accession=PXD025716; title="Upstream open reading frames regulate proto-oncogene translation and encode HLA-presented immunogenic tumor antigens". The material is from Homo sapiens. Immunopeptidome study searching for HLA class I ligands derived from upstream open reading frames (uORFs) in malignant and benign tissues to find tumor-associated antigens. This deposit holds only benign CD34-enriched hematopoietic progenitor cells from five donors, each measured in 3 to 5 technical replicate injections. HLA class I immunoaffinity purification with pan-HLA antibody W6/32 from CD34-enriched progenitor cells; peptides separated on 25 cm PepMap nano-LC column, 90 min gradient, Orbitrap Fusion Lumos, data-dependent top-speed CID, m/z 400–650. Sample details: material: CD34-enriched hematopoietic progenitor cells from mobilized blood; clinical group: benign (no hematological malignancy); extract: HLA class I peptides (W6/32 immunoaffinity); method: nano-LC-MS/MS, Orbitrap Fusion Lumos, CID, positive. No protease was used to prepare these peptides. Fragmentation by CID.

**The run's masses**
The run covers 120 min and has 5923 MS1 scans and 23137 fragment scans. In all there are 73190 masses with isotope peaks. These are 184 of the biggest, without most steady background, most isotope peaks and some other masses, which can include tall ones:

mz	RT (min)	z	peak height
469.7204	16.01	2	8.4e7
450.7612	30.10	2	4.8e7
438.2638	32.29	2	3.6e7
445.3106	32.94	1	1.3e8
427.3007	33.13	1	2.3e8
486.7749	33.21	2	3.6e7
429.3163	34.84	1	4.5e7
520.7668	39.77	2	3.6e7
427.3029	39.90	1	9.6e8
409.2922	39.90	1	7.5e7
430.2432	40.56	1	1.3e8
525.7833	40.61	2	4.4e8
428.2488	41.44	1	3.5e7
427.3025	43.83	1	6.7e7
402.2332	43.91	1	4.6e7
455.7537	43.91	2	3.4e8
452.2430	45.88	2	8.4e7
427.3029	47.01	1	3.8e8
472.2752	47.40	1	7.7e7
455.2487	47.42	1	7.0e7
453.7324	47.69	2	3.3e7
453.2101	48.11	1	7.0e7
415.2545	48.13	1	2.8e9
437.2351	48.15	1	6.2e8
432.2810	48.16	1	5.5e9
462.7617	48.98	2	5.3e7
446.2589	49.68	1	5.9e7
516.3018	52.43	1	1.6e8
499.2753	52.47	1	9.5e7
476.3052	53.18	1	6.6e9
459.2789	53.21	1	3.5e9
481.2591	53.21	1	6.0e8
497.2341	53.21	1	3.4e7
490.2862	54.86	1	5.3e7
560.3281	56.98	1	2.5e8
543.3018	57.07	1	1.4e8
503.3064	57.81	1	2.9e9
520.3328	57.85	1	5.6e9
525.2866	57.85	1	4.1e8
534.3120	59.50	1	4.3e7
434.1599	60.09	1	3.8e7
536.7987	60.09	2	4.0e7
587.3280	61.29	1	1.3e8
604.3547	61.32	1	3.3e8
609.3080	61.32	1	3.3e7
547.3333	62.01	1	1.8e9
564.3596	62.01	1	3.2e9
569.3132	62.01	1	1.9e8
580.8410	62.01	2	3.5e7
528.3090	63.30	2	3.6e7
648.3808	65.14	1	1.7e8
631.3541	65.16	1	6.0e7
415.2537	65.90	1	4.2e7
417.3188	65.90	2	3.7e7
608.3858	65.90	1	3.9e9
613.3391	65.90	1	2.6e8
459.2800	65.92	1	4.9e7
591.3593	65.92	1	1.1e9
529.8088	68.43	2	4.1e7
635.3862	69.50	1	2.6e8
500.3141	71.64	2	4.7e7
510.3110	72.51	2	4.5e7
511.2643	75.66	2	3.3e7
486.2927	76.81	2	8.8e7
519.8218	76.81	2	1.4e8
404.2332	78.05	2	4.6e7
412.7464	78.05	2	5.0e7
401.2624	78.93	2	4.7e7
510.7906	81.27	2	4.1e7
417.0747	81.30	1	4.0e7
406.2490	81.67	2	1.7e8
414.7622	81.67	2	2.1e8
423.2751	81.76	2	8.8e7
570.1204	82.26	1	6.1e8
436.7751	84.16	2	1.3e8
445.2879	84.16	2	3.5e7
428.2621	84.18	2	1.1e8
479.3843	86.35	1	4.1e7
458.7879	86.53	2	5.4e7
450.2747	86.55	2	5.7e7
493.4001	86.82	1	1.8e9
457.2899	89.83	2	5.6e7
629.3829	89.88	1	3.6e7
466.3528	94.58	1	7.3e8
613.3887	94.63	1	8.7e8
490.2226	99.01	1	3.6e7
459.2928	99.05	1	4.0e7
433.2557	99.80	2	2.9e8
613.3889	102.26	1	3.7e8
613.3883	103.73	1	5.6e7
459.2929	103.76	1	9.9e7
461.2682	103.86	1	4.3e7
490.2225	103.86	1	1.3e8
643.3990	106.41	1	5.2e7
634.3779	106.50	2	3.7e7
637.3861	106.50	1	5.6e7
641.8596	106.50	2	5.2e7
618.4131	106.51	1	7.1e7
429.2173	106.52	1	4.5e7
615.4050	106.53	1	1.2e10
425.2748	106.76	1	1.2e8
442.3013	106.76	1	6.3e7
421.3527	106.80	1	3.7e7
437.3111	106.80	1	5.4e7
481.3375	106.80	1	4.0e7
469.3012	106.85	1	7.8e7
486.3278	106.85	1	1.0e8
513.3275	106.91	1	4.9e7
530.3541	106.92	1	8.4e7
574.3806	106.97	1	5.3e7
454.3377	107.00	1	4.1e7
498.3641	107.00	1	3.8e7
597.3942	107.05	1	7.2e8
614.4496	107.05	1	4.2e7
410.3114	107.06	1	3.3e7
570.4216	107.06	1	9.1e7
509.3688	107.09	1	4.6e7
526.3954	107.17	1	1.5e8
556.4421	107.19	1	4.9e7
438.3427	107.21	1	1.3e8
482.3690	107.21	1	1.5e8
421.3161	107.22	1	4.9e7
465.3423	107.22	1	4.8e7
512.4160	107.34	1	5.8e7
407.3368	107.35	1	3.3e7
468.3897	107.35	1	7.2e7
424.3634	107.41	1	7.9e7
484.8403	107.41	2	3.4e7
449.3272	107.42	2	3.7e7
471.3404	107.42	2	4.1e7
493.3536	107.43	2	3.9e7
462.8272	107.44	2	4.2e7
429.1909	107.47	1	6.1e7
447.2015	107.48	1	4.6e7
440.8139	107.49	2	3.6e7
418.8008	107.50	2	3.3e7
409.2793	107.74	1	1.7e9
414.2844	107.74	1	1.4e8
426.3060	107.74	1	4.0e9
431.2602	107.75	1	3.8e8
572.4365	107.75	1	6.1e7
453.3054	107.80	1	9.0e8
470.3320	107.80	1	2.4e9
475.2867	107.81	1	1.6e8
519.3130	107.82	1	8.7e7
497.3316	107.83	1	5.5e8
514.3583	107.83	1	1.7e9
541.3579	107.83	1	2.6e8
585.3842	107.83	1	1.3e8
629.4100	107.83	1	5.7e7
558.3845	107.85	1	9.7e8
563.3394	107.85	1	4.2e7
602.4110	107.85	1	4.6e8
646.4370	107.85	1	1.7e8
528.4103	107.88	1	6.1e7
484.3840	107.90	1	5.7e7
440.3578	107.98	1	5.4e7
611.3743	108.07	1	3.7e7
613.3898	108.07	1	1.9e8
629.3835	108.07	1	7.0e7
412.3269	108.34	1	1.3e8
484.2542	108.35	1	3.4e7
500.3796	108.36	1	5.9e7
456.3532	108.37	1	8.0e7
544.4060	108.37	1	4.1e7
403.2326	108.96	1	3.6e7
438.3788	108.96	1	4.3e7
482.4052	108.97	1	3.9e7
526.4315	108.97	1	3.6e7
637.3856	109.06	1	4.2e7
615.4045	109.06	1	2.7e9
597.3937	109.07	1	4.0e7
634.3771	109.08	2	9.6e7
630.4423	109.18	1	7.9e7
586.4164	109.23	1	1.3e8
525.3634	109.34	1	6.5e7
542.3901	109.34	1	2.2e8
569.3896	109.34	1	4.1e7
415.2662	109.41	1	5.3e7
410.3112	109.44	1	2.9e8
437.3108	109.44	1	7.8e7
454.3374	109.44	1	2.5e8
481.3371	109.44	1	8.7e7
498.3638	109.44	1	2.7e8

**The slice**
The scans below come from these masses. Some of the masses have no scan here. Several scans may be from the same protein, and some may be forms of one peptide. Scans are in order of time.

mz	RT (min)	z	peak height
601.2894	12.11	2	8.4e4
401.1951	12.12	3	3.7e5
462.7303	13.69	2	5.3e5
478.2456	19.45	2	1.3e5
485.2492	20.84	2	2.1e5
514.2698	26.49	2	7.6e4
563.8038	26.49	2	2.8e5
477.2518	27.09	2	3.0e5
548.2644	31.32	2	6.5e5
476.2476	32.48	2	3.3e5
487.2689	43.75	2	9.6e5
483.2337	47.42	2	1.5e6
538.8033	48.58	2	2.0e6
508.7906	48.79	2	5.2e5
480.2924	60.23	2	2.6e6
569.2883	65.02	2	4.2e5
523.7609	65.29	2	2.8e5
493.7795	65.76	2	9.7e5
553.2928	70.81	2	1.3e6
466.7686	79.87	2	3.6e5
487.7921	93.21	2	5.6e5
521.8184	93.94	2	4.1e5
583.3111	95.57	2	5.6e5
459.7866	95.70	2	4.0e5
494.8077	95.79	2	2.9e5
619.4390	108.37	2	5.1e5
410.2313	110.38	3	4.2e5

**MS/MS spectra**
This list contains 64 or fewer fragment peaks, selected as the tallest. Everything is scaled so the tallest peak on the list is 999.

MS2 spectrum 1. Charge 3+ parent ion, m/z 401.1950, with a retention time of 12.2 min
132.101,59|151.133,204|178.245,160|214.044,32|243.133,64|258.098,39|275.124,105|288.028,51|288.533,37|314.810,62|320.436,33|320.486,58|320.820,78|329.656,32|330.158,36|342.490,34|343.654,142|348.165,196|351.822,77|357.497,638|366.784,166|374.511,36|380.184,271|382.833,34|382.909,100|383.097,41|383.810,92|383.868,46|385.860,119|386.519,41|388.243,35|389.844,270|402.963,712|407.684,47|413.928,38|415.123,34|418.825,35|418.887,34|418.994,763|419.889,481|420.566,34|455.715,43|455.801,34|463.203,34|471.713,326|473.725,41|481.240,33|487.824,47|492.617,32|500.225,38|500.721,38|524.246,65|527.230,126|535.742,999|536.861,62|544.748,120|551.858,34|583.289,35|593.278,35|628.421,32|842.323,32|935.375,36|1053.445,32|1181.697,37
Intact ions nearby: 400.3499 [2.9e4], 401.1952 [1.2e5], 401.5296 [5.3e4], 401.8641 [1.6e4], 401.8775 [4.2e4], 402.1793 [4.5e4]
Annotation: [(132.10, "y1 +L"), (275.12, "b2 +HH"), (343.65, "b5++ +HHH"), (407.68, "b6++ +Q"), (471.71, "b7++ +Q"), (535.74, "b8++ +Q"), (243.13, "y2-NH3"), (455.72, "y7-NH3++"), (524.25, "y8-NH3++"), (463.20, "b7-NH3++"), (1053.45, "b8-NH3"), (527.23, "b8-NH3++")]
Best match: HHHHHQQQL
ID confidence: 0.99
From: Poly [ADP-ribose] polymerase tankyrase-1 (TNKS, O95271)

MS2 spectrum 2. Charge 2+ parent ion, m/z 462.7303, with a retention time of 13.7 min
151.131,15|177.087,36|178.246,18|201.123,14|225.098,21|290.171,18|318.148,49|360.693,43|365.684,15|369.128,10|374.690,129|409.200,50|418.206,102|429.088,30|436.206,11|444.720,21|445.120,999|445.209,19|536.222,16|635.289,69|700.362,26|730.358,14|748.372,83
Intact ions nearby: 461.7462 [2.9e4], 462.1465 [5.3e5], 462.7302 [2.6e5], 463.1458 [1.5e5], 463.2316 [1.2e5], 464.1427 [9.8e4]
Annotation: [(177.09, "y2 +SA"), (290.17, "y3 +I"), (700.36, "y7"), (225.10, "b2 +SH"), (536.22, "b5 +SSH"), (635.29, "b6 +V"), (318.15, "b6++"), (748.37, "b7 +I"), (374.69, "b7++"), (418.21, "b8++ +S"), (730.36, "b7-H2O"), (365.68, "b7-H2O++"), (409.20, "b8-H2O++")]
Best match: SHSSHVISA
ID confidence: 0.99
From: Mediator of RNA polymerase II transcription subunit 12 (MED12, Q93074)

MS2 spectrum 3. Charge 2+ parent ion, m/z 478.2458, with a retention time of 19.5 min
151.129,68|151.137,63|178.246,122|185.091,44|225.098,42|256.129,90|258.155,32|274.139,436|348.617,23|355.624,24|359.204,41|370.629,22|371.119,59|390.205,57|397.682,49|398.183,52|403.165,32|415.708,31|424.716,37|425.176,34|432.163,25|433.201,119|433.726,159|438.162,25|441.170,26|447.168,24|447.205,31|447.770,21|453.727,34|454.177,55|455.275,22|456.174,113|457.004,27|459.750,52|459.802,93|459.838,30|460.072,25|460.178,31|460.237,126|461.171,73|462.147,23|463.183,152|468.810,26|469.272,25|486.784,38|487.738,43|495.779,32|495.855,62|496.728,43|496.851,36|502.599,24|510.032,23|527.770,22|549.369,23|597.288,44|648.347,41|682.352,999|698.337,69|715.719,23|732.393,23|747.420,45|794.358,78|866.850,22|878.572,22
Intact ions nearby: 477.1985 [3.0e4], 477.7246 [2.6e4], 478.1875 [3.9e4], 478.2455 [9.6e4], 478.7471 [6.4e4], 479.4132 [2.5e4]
Annotation: [(274.14, "y3 +PSA"), (597.29, "y6 +PPE"), (698.34, "y7 +T"), (258.16, "b2 +TR"), (359.20, "b3 +T"), (682.35, "b6 +PPE"), (390.21, "b7++ +P"), (433.73, "b8++ +S"), (256.13, "y3-H2O"), (424.72, "b8-H2O++"), (185.09, "int(PS)")]
Best match: TRTPPEPSA
ID confidence: 0.99
From: Peroxisome proliferator-activated receptor gamma coactivator-related protein 1 (PPRC1, Q5VV67)

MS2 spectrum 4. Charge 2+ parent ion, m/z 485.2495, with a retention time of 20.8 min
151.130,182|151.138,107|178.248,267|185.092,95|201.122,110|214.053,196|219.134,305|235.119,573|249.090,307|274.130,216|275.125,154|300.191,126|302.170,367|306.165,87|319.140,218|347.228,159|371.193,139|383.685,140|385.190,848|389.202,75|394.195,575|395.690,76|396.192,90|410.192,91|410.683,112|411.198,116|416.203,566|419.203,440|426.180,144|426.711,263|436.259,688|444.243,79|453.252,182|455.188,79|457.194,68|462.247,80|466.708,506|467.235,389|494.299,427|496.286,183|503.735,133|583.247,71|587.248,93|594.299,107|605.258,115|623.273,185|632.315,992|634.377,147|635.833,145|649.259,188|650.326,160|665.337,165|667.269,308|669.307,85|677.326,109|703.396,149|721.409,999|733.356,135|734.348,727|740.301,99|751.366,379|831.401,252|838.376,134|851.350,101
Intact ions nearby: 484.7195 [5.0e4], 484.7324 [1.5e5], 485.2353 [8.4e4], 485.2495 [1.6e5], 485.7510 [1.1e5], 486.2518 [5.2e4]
Annotation: [(219.13, "y2 +TV"), (347.23, "y3 +K"), (634.38, "y6 +SSI"), (721.41, "y7 +S"), (249.09, "b2 +TM[+15.9949]"), (623.27, "b6"), (751.37, "b7 +K"), (426.71, "b8++ +T"), (201.12, "y2-H2O"), (703.40, "y7-H2O"), (185.09, "b2-CH4SO"), (605.26, "b6-H2O"), (733.36, "b7-H2O"), (453.25, "parent-CH4SO++")]
Best match: TM[+15.9949]SSSIKTV
ID confidence: 0.99
From: Core histone macro-H2A.1 (MACROH2A1, O75367)
Probably mixed in: HPGSSALHY, 2+, precursor 484.73. Ions: b2 235.12, y2 319.14, b7 650.33, y6 677.33, y7 734.35, y8 831.40

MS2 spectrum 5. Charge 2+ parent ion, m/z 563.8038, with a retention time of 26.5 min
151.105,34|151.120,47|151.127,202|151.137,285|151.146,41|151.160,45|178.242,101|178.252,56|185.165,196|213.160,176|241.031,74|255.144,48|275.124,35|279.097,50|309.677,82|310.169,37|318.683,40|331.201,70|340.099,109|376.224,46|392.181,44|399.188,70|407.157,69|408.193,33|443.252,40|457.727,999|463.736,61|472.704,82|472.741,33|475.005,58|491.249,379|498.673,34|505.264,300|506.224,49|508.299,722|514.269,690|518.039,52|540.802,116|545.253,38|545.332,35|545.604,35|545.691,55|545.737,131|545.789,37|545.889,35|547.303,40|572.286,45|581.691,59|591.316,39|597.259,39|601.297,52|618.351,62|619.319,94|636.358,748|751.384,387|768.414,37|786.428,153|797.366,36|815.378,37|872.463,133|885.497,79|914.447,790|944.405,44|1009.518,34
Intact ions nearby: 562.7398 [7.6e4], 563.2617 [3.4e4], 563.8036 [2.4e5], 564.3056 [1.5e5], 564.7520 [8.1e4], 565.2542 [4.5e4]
Annotation: [(255.14, "y2 +HV"), (508.30, "y4 +PR"), (636.36, "y5 +Q"), (318.68, "y5++"), (751.38, "y6 +D"), (914.45, "y7 +Y"), (457.73, "y7++"), (514.27, "y8++ +L"), (213.16, "b2 +VL"), (376.22, "b3 +Y"), (491.25, "b4 +D"), (872.46, "b7 +QPR"), (1009.52, "b8 +H"), (505.26, "b8++"), (310.17, "y5-NH3++"), (601.30, "b5-H2O"), (185.17, "a2"), (279.10, "int(YD)"), (392.18, "int(LYD)"), (407.16, "int(YDQ)")]
Best match: VLYDQPRHV
ID confidence: 0.99
From: Mediator of RNA polymerase II transcription subunit 12 (MED12, Q93074)

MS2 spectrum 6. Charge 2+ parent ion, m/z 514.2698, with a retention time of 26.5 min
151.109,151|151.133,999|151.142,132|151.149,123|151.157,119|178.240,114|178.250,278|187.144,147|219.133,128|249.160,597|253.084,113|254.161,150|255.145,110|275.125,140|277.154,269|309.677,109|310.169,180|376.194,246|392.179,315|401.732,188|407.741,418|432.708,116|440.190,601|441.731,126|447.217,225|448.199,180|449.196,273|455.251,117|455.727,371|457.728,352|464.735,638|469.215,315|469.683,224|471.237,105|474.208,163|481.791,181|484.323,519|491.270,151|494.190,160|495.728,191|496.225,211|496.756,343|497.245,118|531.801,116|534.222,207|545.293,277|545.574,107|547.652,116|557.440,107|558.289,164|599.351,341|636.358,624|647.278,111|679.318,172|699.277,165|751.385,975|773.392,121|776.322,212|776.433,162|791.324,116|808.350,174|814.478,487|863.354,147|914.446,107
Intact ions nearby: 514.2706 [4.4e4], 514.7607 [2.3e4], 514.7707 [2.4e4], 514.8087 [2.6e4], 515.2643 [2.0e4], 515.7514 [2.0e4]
Compared with scan 5, this peptide measures about 99.07 Da lighter. Shared peaks include scan 5's y2, y5, y6, y7 and y7++. Moved by the same mass, divided by the ion's charge: that scan's b3 to 277.15 (b2 here), b4 to 392.18 (b3 here), b7 to 773.39 (b6 here), b8++ to 455.73 (b7++ here).
Annotation: [(255.15, "y2 +HV"), (636.36, "y5 +QPR"), (751.39, "y6 +D"), (376.19, "y6++"), (914.45, "y7 +Y"), (457.73, "y7++"), (277.15, "b2 +LY"), (392.18, "b3 +D"), (773.39, "b6 +QPR"), (455.73, "b7++ +H"), (491.27, "y4-NH3"), (310.17, "y5-NH3++"), (447.22, "b7-NH3++"), (249.16, "a2"), (497.25, "int(DQPR)")]
Best match: LYDQPRHV
ID confidence: 0.99
From: Mediator of RNA polymerase II transcription subunit 12 (MED12, Q93074)
Probably mixed in: TLSKDIRPV, 2+, precursor 514.81. Ions: y4 484.32, b5 545.29, y5 599.35, b7 814.48

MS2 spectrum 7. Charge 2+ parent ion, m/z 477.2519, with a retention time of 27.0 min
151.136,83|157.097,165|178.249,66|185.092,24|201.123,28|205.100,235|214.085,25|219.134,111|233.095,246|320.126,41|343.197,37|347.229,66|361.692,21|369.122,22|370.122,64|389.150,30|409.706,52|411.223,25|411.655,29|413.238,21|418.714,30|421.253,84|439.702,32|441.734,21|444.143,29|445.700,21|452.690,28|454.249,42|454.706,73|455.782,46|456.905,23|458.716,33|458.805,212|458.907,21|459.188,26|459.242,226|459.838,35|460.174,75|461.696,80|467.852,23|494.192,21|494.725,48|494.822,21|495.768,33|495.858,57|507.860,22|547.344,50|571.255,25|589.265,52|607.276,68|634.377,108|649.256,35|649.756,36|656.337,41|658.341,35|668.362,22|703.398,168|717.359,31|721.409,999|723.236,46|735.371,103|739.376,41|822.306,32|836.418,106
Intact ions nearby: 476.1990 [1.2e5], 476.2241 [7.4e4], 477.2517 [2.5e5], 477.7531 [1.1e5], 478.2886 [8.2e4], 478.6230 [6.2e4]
Relative to scan 4, this peptide measures about 16.00 Da lighter. The peaks in common include scan 4's y2, y3, y6 and y7. Moved by the same mass, divided by the ion's charge: scan 4's b2 to 233.10, b6 to 607.28, b7 to 735.37, b8++ to 418.71.
Annotation: [(219.13, "y2 +TV"), (347.23, "y3 +K"), (547.34, "y5 +SI"), (634.38, "y6 +S"), (721.41, "y7 +S"), (233.10, "b2 +TM"), (320.13, "b3 +S"), (494.19, "b5 +SS"), (607.28, "b6 +I"), (735.37, "b7 +K"), (836.42, "b8 +T"), (418.71, "b8++"), (201.12, "y2-H2O"), (703.40, "y7-H2O"), (389.15, "b4-H2O"), (589.27, "b6-H2O"), (717.36, "b7-H2O"), (409.71, "b8-H2O++"), (205.10, "a2")]
Best match: TMSSSIKTV
ID confidence: 0.99
From: Core histone macro-H2A.1 (MACROH2A1, O75367)

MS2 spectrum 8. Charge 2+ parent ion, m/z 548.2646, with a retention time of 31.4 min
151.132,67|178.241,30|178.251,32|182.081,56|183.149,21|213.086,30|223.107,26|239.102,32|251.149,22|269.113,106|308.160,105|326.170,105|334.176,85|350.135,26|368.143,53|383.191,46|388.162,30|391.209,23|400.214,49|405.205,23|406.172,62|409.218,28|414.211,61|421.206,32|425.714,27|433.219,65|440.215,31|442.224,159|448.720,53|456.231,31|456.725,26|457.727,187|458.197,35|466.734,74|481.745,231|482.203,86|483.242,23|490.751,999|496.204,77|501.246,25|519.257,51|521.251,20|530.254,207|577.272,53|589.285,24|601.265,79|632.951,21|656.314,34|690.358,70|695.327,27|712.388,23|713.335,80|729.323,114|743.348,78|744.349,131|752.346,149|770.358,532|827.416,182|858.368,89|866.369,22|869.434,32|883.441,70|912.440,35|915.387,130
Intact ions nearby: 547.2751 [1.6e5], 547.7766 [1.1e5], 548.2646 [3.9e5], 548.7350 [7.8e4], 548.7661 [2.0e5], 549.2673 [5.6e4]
Annotation: [(182.08, "y1 +Y"), (269.11, "y2 +S"), (406.17, "y3 +H"), (519.26, "y4 +I"), (656.31, "y5 +H"), (713.34, "y6 +G"), (770.36, "y7 +G"), (883.44, "y8 +I"), (442.22, "y8++"), (490.75, "y9++ +P"), (213.09, "b2 +DP"), (326.17, "b3 +I"), (383.19, "b4 +G"), (440.22, "b5 +G"), (577.27, "b6 +H"), (690.36, "b7 +I"), (827.42, "b8 +H"), (414.21, "b8++"), (457.73, "b9++ +S"), (388.16, "y3-H2O"), (501.25, "y4-H2O"), (695.33, "y6-H2O"), (752.35, "y7-H2O"), (433.22, "y8-H2O++"), (481.75, "y9-H2O++"), (308.16, "b3-H2O"), (405.21, "b8-H2O++"), (448.72, "b9-H2O++"), (251.15, "int(HI)")]
Best match: DPIGGHIHSY
ID confidence: 0.99
From: Unconventional myosin-Ig (MYO1G, B0I1T2)
Probably mixed in: QPM[+15.9949]EVQEGY, 2+, precursor 548.73. Ions: y2 239.10, y3 368.14, y4 496.20, b5 601.27, b6 729.32, b7 858.37, b8 915.39

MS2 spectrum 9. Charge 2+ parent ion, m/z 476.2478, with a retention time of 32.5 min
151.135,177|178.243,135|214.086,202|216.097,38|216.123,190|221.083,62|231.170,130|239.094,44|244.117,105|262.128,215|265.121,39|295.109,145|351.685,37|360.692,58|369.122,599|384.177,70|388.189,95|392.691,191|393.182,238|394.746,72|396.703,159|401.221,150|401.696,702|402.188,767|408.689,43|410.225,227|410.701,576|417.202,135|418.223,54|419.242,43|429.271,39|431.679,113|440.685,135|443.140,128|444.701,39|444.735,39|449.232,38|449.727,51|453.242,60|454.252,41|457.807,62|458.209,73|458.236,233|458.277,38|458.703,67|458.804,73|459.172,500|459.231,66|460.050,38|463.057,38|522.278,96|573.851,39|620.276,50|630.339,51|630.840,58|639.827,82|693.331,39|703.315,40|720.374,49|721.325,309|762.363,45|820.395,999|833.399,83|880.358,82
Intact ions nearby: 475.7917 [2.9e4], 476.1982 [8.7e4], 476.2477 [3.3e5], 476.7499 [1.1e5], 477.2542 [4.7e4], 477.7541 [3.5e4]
Annotation: [(231.17, "y2 +VL"), (620.28, "b5"), (721.33, "b6 +T"), (820.40, "b7 +V"), (410.70, "b7++"), (703.32, "b6-H2O"), (401.70, "b7-H2O++"), (402.19, "b7-NH3++"), (693.33, "a6")]
Best match: FRDNSTVL
ID confidence: 0.98
From: Zinc finger protein 485 (ZNF485, Q8NCK3)

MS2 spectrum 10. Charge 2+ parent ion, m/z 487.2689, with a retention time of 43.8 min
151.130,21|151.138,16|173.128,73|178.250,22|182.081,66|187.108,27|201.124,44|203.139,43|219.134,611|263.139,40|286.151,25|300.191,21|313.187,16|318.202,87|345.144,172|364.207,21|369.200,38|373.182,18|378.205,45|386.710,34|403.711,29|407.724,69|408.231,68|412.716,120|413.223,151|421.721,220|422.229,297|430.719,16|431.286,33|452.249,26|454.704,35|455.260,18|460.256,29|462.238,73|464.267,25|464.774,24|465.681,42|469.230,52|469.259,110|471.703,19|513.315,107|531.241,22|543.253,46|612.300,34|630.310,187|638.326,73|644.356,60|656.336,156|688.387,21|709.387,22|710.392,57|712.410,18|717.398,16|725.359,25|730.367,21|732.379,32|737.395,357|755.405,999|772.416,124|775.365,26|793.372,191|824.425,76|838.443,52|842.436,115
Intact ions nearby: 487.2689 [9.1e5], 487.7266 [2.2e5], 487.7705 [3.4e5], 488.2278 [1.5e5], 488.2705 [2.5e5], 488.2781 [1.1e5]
Annotation: [(219.13, "y2 +SL"), (318.20, "y3 +V"), (431.29, "y4 +L"), (688.39, "y7 +EGA"), (286.15, "b2 +ER"), (543.25, "b5 +EGA"), (656.34, "b6 +L"), (755.41, "b7 +V"), (378.21, "b7++"), (842.44, "b8 +S"), (421.72, "b8++"), (201.12, "y2-H2O"), (300.19, "y3-H2O"), (638.33, "b6-H2O"), (737.40, "b7-H2O"), (369.20, "b7-H2O++"), (824.43, "b8-H2O"), (412.72, "b8-H2O++"), (187.11, "int(VS)")]
Best match: EREGALVSL
ID confidence: 0.99
From: Transmembrane and coiled-coil domain-containing protein 6 (TMCO6, Q96DC7)

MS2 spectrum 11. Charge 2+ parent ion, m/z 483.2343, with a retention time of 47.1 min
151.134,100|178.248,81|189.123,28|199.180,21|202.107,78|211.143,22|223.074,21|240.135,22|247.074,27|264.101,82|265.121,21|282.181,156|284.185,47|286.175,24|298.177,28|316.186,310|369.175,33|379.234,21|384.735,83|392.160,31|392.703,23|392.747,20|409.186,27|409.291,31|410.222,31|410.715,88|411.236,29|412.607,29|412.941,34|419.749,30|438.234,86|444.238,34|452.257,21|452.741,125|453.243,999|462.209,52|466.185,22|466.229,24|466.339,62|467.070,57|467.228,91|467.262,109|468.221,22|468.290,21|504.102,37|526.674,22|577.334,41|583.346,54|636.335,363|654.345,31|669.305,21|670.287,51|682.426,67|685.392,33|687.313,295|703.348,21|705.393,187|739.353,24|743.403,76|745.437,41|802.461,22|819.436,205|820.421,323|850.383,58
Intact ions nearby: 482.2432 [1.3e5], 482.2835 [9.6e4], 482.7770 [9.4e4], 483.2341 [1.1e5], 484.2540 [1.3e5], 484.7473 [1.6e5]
Annotation: no ion series assigned
Best match: unassigned

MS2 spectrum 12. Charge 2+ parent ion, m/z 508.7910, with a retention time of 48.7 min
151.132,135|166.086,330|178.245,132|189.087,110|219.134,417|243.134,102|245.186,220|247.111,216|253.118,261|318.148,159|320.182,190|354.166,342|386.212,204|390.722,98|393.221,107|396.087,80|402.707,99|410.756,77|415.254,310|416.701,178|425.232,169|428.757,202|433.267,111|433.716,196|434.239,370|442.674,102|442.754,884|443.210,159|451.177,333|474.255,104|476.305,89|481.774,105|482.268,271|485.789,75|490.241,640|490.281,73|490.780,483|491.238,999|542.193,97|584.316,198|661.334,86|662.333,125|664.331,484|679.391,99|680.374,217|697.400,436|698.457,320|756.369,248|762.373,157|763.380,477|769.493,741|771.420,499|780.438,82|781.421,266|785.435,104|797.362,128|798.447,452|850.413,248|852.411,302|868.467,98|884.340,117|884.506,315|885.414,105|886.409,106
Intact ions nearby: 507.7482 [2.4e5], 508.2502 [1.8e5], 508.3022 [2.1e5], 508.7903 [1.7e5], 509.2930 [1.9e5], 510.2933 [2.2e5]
Annotation: [(219.13, "y2 +SL"), (320.18, "y3 +T"), (433.27, "y4 +L"), (584.32, "b5"), (697.40, "b6 +L"), (798.45, "b7 +T"), (415.25, "y4-H2O"), (679.39, "b6-H2O"), (680.37, "b6-NH3"), (780.44, "b7-H2O"), (781.42, "b7-NH3"), (390.72, "b7-H2O++"), (434.24, "b8-H2O++"), (386.21, "a3")]
Best match: QREGLLTSL
ID confidence: 0.85
Alternative assignments: QLREGLTSI [0.05]
The evidence is split between these peptides.
From: Mediator of RNA polymerase II transcription subunit 12 (MED12, Q93074) (or a close relative)
Probably mixed in: VM[+15.9949]APRTVLL, 2+, precursor 508.30. Ions: y2 245.19, b2 247.11, b3 318.15, y6 698.46, y7 769.49, b7 771.42, b8 884.51

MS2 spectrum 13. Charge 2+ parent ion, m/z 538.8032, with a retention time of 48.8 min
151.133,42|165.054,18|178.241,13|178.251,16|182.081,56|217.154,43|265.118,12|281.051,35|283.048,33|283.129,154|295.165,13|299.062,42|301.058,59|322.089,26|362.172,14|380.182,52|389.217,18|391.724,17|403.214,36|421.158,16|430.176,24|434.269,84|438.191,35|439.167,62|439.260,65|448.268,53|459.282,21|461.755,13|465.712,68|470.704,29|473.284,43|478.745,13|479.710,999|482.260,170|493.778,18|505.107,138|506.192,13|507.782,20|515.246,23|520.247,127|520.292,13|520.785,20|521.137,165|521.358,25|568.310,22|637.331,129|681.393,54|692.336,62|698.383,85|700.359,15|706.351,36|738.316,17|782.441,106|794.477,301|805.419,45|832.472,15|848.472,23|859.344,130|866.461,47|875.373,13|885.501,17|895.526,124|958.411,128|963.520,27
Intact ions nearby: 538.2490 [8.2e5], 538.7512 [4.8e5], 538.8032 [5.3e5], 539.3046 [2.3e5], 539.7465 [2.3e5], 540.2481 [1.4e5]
Annotation: [(182.08, "y1 +Y"), (283.13, "y2 +T"), (866.46, "y7"), (963.52, "y8 +P"), (482.26, "y8++"), (568.31, "b5"), (681.39, "b6 +L"), (794.48, "b7 +I"), (895.53, "b8 +T"), (448.27, "b8++"), (265.12, "y2-H2O"), (439.26, "b8-H2O++")]
Best match: LPKNDLITY
ID confidence: 0.90
From: E3 ubiquitin-protein ligase HECTD1 (HECTD1, Q9ULT8)

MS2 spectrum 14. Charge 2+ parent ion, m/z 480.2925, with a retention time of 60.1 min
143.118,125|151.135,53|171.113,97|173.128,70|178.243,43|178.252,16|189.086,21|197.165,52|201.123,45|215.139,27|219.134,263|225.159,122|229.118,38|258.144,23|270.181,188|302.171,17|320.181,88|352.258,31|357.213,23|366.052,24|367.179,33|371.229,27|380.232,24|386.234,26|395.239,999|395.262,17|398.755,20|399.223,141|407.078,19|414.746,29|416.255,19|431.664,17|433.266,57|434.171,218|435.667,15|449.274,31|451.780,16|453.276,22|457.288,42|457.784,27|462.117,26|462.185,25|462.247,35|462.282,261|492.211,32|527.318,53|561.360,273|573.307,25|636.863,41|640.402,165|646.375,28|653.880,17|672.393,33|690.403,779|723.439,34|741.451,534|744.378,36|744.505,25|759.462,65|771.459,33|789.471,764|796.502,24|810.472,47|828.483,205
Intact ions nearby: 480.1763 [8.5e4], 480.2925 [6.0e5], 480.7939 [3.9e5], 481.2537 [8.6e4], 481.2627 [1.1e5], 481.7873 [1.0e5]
Annotation: [(219.13, "y2 +SL"), (320.18, "y3 +T"), (433.27, "y4 +L"), (561.36, "y5 +K"), (690.40, "y6 +E"), (789.47, "y7 +V"), (395.24, "y7++"), (451.78, "y8++ +L"), (171.11, "b2 +GL"), (270.18, "b3 +V"), (399.22, "b4 +E"), (527.32, "b5 +K"), (640.40, "b6 +L"), (741.45, "b7 +T"), (371.23, "b7++"), (828.48, "b8 +S"), (414.75, "b8++"), (201.12, "y2-H2O"), (302.17, "y3-H2O"), (672.39, "y6-H2O"), (771.46, "y7-H2O"), (386.23, "y7-H2O++"), (723.44, "b7-H2O"), (810.47, "b8-H2O"), (143.12, "a2"), (189.09, "int(TS)"), (215.14, "int(LT)"), (229.12, "int(VE)"), (258.14, "int(EK)"), (357.21, "int(VEK)")]
Best match: GLVEKLTSL
ID confidence: 0.99
From: Unconventional myosin-Vc (MYO5C, Q9NQX4)

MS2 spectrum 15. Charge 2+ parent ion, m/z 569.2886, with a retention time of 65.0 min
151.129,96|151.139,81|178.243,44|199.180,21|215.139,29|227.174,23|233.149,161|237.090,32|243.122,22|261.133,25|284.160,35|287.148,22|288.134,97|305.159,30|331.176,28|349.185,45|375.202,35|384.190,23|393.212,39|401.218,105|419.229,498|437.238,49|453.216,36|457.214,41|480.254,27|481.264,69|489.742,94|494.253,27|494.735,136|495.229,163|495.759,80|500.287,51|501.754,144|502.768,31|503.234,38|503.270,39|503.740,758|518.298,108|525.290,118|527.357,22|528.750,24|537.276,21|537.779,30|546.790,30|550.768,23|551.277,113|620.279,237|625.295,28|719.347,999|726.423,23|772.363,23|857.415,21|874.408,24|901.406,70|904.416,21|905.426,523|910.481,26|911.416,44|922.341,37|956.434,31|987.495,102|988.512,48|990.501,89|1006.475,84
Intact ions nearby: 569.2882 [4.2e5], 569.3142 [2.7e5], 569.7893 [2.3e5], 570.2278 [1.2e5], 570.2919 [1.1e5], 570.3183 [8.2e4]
Annotation: [(233.15, "y2 +TL"), (419.23, "y3 +W"), (518.30, "y4 +V"), (457.21, "b4"), (620.28, "b5 +Y"), (719.35, "b6 +V"), (905.43, "b7 +W"), (453.22, "b7++"), (1006.48, "b8 +T"), (503.74, "b8++"), (215.14, "y2-H2O"), (401.22, "y3-H2O"), (500.29, "y4-H2O"), (502.77, "y8-H2O++"), (494.74, "b8-H2O++"), (495.23, "b8-NH3++"), (288.13, "int(WT)")]
Best match: DRNAYVWTL
ID confidence: 0.99
From: Actin-related protein 2/3 complex subunit 1B (ARPC1B, O15143)

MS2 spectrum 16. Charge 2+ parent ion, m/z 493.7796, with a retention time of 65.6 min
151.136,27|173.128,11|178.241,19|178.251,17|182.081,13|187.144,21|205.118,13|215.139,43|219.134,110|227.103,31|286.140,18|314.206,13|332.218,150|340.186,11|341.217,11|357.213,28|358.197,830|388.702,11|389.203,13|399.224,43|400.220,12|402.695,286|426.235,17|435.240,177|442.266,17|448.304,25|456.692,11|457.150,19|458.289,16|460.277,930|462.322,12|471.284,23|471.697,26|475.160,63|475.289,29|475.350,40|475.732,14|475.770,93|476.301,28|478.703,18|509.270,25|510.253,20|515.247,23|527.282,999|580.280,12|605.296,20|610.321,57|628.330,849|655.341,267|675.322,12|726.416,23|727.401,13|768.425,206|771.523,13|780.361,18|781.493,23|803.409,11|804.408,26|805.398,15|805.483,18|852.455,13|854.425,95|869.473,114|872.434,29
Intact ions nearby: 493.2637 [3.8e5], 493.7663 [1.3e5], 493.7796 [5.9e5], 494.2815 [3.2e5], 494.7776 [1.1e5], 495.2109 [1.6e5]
Annotation: [(219.13, "y2 +TV"), (332.22, "y3 +I"), (460.28, "y4 +Q"), (527.28, "b5"), (655.34, "b6 +Q"), (768.43, "b7 +I"), (869.47, "b8 +T"), (314.21, "y3-H2O"), (442.27, "y4-H2O"), (727.40, "y7-H2O"), (509.27, "b5-H2O"), (510.25, "b5-NH3"), (187.14, "int(IT-CO)"), (215.14, "int(IT)"), (286.14, "int(DGL)")]
Best match: LQDGLQITV
ID confidence: 0.95
From: Galectin-9 (LGALS9, O00182)
Probably mixed in: ALSQDIPEI, 2+, precursor 493.26. Ions: y3 358.20, b4 400.22, y4 471.28, b5 515.25, b6 628.33, b8 854.43

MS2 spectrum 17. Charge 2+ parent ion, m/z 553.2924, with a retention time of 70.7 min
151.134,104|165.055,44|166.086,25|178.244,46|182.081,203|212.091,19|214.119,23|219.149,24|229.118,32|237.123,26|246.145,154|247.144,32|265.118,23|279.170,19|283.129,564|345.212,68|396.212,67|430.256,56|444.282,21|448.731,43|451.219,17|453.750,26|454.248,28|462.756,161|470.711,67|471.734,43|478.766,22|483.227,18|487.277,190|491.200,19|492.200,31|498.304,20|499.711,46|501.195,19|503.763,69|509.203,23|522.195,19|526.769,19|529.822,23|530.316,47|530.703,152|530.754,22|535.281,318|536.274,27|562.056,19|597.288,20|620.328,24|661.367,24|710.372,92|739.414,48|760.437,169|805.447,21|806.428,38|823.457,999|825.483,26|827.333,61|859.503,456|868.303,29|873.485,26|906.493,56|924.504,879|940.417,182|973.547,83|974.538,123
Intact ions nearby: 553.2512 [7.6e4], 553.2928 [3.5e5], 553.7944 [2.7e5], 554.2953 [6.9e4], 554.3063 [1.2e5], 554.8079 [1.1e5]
Annotation: [(182.08, "y1 +Y"), (283.13, "y2 +T"), (396.21, "y3 +I"), (597.29, "b5"), (710.37, "b6 +I"), (823.46, "b7 +I"), (924.50, "b8 +T"), (265.12, "y2-H2O"), (620.33, "y5-H2O"), (451.22, "b4-NH3"), (805.45, "b7-H2O"), (806.43, "b7-NH3"), (906.49, "b8-H2O")]
Best match: QPLEEIITY
ID confidence: 0.99
From: Prostaglandin E synthase 2 (PTGES2, Q9H7Z7)
Probably mixed in: RLLDYVVNI, 2+, precursor 552.82. Ions: y2 246.15, y3 345.21, y4 444.28, b4 498.30, b5 661.37, b6 760.44, b7 859.50, b8 973.55

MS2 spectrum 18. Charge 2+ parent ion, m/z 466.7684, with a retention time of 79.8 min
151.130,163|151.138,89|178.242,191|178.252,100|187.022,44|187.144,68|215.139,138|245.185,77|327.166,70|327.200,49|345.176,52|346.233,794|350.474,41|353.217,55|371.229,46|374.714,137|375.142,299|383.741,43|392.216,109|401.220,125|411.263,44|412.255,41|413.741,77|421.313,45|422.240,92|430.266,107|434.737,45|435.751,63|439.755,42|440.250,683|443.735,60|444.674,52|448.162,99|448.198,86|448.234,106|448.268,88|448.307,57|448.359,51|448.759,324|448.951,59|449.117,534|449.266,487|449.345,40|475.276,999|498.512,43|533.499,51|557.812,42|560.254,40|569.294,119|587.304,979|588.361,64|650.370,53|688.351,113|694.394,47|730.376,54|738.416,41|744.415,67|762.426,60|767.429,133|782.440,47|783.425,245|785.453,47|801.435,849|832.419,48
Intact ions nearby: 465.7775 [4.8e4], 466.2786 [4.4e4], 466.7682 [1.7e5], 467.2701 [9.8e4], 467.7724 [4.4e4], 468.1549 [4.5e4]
Annotation: [(245.19, "y2 +LL"), (346.23, "y3 +T"), (475.28, "y4 +E"), (588.36, "y5 +I"), (762.43, "y7 +SS"), (345.18, "b4"), (587.30, "b6 +IE"), (688.35, "b7 +T"), (801.44, "b8 +L"), (744.42, "y7-H2O"), (327.17, "b4-H2O"), (440.25, "b5-H2O"), (569.29, "b6-H2O"), (783.43, "b8-H2O"), (187.14, "int(TL-CO)"), (215.14, "int(TL)")]
Best match: GLSSIETLL
ID confidence: 0.99
From: Dachshund homolog 1 (DACH1, Q9UI36)

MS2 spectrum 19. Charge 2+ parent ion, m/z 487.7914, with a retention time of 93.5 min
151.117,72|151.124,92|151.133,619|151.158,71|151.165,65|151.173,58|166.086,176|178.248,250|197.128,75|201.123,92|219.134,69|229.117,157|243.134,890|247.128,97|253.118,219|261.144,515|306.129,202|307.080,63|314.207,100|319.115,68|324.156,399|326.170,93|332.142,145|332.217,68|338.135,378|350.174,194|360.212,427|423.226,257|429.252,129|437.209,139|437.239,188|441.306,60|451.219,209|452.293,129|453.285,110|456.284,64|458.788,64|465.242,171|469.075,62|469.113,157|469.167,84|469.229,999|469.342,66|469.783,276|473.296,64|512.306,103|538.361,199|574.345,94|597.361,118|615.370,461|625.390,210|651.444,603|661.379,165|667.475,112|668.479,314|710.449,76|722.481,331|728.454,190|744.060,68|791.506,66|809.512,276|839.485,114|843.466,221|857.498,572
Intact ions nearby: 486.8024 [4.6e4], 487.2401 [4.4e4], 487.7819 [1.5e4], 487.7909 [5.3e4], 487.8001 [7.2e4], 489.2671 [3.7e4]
Annotation: [(247.13, "y2 +EV"), (360.21, "y3 +L"), (473.30, "y4 +I"), (574.35, "y5 +T"), (661.38, "y6 +S"), (201.12, "b2 +SL"), (314.21, "b3 +I"), (615.37, "b6 +STI"), (728.45, "b7 +L"), (857.50, "b8 +E"), (229.12, "y2-H2O"), (597.36, "b6-H2O"), (710.45, "b7-H2O"), (839.49, "b8-H2O")]
Best match: SLISTILEV
ID confidence: 0.99
From: Phospholipase A-2-activating protein (PLAA, Q9Y263)

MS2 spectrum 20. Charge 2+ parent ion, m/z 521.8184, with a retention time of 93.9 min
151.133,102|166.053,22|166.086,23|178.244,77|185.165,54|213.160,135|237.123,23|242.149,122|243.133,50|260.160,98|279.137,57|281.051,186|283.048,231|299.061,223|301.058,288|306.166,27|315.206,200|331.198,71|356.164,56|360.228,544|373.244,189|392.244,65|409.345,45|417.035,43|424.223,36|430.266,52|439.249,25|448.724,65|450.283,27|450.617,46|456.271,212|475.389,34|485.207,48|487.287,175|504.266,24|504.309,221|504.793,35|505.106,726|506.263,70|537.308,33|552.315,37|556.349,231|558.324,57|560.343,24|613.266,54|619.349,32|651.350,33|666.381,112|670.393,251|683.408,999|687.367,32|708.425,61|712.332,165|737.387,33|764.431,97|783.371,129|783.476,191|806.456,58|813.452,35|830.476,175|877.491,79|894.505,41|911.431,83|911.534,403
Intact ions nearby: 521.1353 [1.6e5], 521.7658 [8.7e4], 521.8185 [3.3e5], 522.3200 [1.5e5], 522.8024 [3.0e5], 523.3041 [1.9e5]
Annotation: [(260.16, "y2 +QL"), (373.24, "y3 +L"), (487.29, "y4 +N"), (683.41, "y6 +PV"), (830.48, "y7 +F"), (213.16, "b2 +VL"), (360.23, "b3 +F"), (556.35, "b5 +PV"), (670.39, "b6 +N"), (783.48, "b7 +L"), (911.53, "b8 +Q"), (242.15, "y2-H2O"), (243.13, "y2-NH3"), (666.38, "y6-NH3"), (813.45, "y7-NH3"), (894.51, "b8-NH3"), (185.17, "a2"), (552.32, "int(PVNLQ)")]
Best match: VLFPVNLQL
ID confidence: 0.99
From: Complement receptor type 1 (CR1, P17927)
Probably mixed in: YLFLGGILM[+15.9949], 2+, precursor 521.79. Ions: y1 166.05, y2 279.14, b3 424.22, y5 506.26, b4 537.31, y6 619.35, b6 651.35, b7 764.43

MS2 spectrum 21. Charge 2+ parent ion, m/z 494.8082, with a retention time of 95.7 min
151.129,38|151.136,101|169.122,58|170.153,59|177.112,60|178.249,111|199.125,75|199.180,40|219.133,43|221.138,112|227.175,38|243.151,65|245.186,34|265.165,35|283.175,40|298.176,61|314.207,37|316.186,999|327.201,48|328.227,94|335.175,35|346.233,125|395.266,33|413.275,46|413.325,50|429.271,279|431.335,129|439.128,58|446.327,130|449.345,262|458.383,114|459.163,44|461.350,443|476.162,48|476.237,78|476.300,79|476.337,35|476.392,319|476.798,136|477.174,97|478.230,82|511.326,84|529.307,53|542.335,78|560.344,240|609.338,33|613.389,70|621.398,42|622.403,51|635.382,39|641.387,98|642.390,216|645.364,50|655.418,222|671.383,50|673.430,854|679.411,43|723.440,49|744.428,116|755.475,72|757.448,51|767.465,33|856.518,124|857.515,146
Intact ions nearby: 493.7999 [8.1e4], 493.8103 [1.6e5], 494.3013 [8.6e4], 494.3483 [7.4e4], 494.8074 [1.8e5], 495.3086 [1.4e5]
Annotation: [(219.13, "y2 +SL"), (316.19, "y3 +P"), (429.27, "y4 +I"), (227.18, "b2 +IL"), (314.21, "b3 +S"), (413.28, "b4 +V"), (560.34, "b5 +F"), (673.43, "b6 +I"), (857.52, "b8 +PS"), (298.18, "y3-H2O"), (744.43, "y7-H2O"), (395.27, "b4-H2O"), (542.34, "b5-H2O"), (655.42, "b6-H2O"), (199.18, "a2")]
Best match: ILSVFIPSL
ID confidence: 0.99
From: GPI ethanolamine phosphate transferase, stabilizing subunit (PIGF, Q07326)

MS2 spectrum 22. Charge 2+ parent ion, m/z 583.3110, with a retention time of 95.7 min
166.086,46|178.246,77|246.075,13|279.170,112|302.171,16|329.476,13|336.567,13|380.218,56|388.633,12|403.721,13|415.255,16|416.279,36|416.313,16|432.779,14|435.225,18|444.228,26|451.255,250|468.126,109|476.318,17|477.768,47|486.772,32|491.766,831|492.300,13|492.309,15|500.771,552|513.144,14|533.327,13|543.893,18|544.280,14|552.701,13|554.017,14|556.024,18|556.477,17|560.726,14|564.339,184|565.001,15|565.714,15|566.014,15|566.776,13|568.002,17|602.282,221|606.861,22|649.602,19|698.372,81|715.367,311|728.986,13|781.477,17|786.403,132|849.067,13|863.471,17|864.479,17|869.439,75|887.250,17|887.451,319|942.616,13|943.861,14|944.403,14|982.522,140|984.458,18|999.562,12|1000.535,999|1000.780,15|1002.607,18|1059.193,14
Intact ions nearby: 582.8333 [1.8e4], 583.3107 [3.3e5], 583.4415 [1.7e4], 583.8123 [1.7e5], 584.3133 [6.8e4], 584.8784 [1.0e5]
Annotation: [(166.09, "y1 +F"), (279.17, "y2 +I"), (380.22, "y3 +T"), (451.26, "y4 +A"), (564.34, "y5 +I"), (602.28, "b5"), (715.37, "b6 +I"), (786.40, "b7 +A"), (887.45, "b8 +T"), (1000.54, "b9 +I"), (869.44, "b8-H2O"), (982.52, "b9-H2O")]
Best match: FPEEVIATIF
ID confidence: 0.98
From: Insulin-induced gene 1 protein (INSIG1, O15503)

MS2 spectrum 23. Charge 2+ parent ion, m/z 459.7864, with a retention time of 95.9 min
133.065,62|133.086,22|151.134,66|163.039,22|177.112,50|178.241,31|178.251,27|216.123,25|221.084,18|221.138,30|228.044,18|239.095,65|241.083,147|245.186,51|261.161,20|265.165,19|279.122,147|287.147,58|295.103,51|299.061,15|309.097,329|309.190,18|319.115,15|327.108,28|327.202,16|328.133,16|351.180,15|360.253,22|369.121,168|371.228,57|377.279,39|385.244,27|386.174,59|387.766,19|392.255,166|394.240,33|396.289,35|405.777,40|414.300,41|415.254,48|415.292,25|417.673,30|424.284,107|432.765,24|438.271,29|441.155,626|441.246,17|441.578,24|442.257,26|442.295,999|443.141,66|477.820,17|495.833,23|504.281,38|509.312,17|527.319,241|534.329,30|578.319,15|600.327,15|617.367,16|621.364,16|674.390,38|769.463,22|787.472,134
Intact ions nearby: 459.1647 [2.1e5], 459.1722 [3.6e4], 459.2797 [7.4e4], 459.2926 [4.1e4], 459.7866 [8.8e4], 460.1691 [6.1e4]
Annotation: [(245.19, "y2 +LL"), (392.26, "y3 +F"), (534.33, "y5 +AA"), (621.36, "y6 +S"), (385.24, "b4"), (527.32, "b6 +AA"), (674.39, "b7 +F"), (787.47, "b8 +L"), (438.27, "b5-H2O"), (509.31, "b6-H2O"), (769.46, "b8-H2O")]
Best match: ALLSAAFLL
ID confidence: 0.99
From: Thioredoxin-related transmembrane protein 2 (TMX2, Q9Y320)

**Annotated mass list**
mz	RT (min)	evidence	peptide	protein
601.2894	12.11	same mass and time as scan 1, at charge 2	HHHHHQQQL	TNKS
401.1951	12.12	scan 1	HHHHHQQQL	TNKS
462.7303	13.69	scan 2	SHSSHVISA	MED12
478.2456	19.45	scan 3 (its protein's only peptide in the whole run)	TRTPPEPSA	PPRC1 (rests on one peptide)
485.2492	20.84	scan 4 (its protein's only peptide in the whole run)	TM[+15.9949]SSSIKTV	MACROH2A1 (rests on one peptide)
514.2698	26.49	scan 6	LYDQPRHV	MED12
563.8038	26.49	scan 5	VLYDQPRHV	MED12
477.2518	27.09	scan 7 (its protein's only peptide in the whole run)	TMSSSIKTV	MACROH2A1 (rests on one peptide)
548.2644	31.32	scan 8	DPIGGHIHSY	MYO1G
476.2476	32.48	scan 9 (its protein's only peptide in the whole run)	FRDNSTVL	ZNF485 (rests on one peptide)
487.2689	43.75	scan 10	EREGALVSL	TMCO6
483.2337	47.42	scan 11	unassigned	-
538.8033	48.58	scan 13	LPKNDLITY	HECTD1
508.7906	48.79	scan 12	QREGLLTSL	MED12 (or a close relative)
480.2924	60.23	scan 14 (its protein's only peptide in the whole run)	GLVEKLTSL	MYO5C (rests on one peptide)
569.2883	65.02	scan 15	DRNAYVWTL	ARPC1B
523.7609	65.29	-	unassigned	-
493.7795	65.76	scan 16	LQDGLQITV	LGALS9
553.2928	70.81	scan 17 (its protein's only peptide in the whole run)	QPLEEIITY	PTGES2 (rests on one peptide)
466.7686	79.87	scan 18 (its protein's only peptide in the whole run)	GLSSIETLL	DACH1 (rests on one peptide)
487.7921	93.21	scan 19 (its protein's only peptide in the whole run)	SLISTILEV	PLAA (rests on one peptide)
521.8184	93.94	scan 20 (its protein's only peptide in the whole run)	VLFPVNLQL	CR1 (rests on one peptide)
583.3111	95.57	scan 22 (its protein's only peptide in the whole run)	FPEEVIATIF	INSIG1 (rests on one peptide)
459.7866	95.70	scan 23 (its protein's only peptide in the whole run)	ALLSAAFLL	TMX2 (rests on one peptide)
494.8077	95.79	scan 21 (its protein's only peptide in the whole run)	ILSVFIPSL	PIGF (rests on one peptide)
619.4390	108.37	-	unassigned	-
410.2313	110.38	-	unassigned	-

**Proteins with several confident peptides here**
- Scans 2, 5, 6 and 12: 4 peptides of Mediator of RNA polymerase II transcription subunit 12 (MED12, Q93074). These scans cover residues 314-322, 724-732 and 1495-1503 of its 2177 residues. 1 of the peptides could also come from a close relative.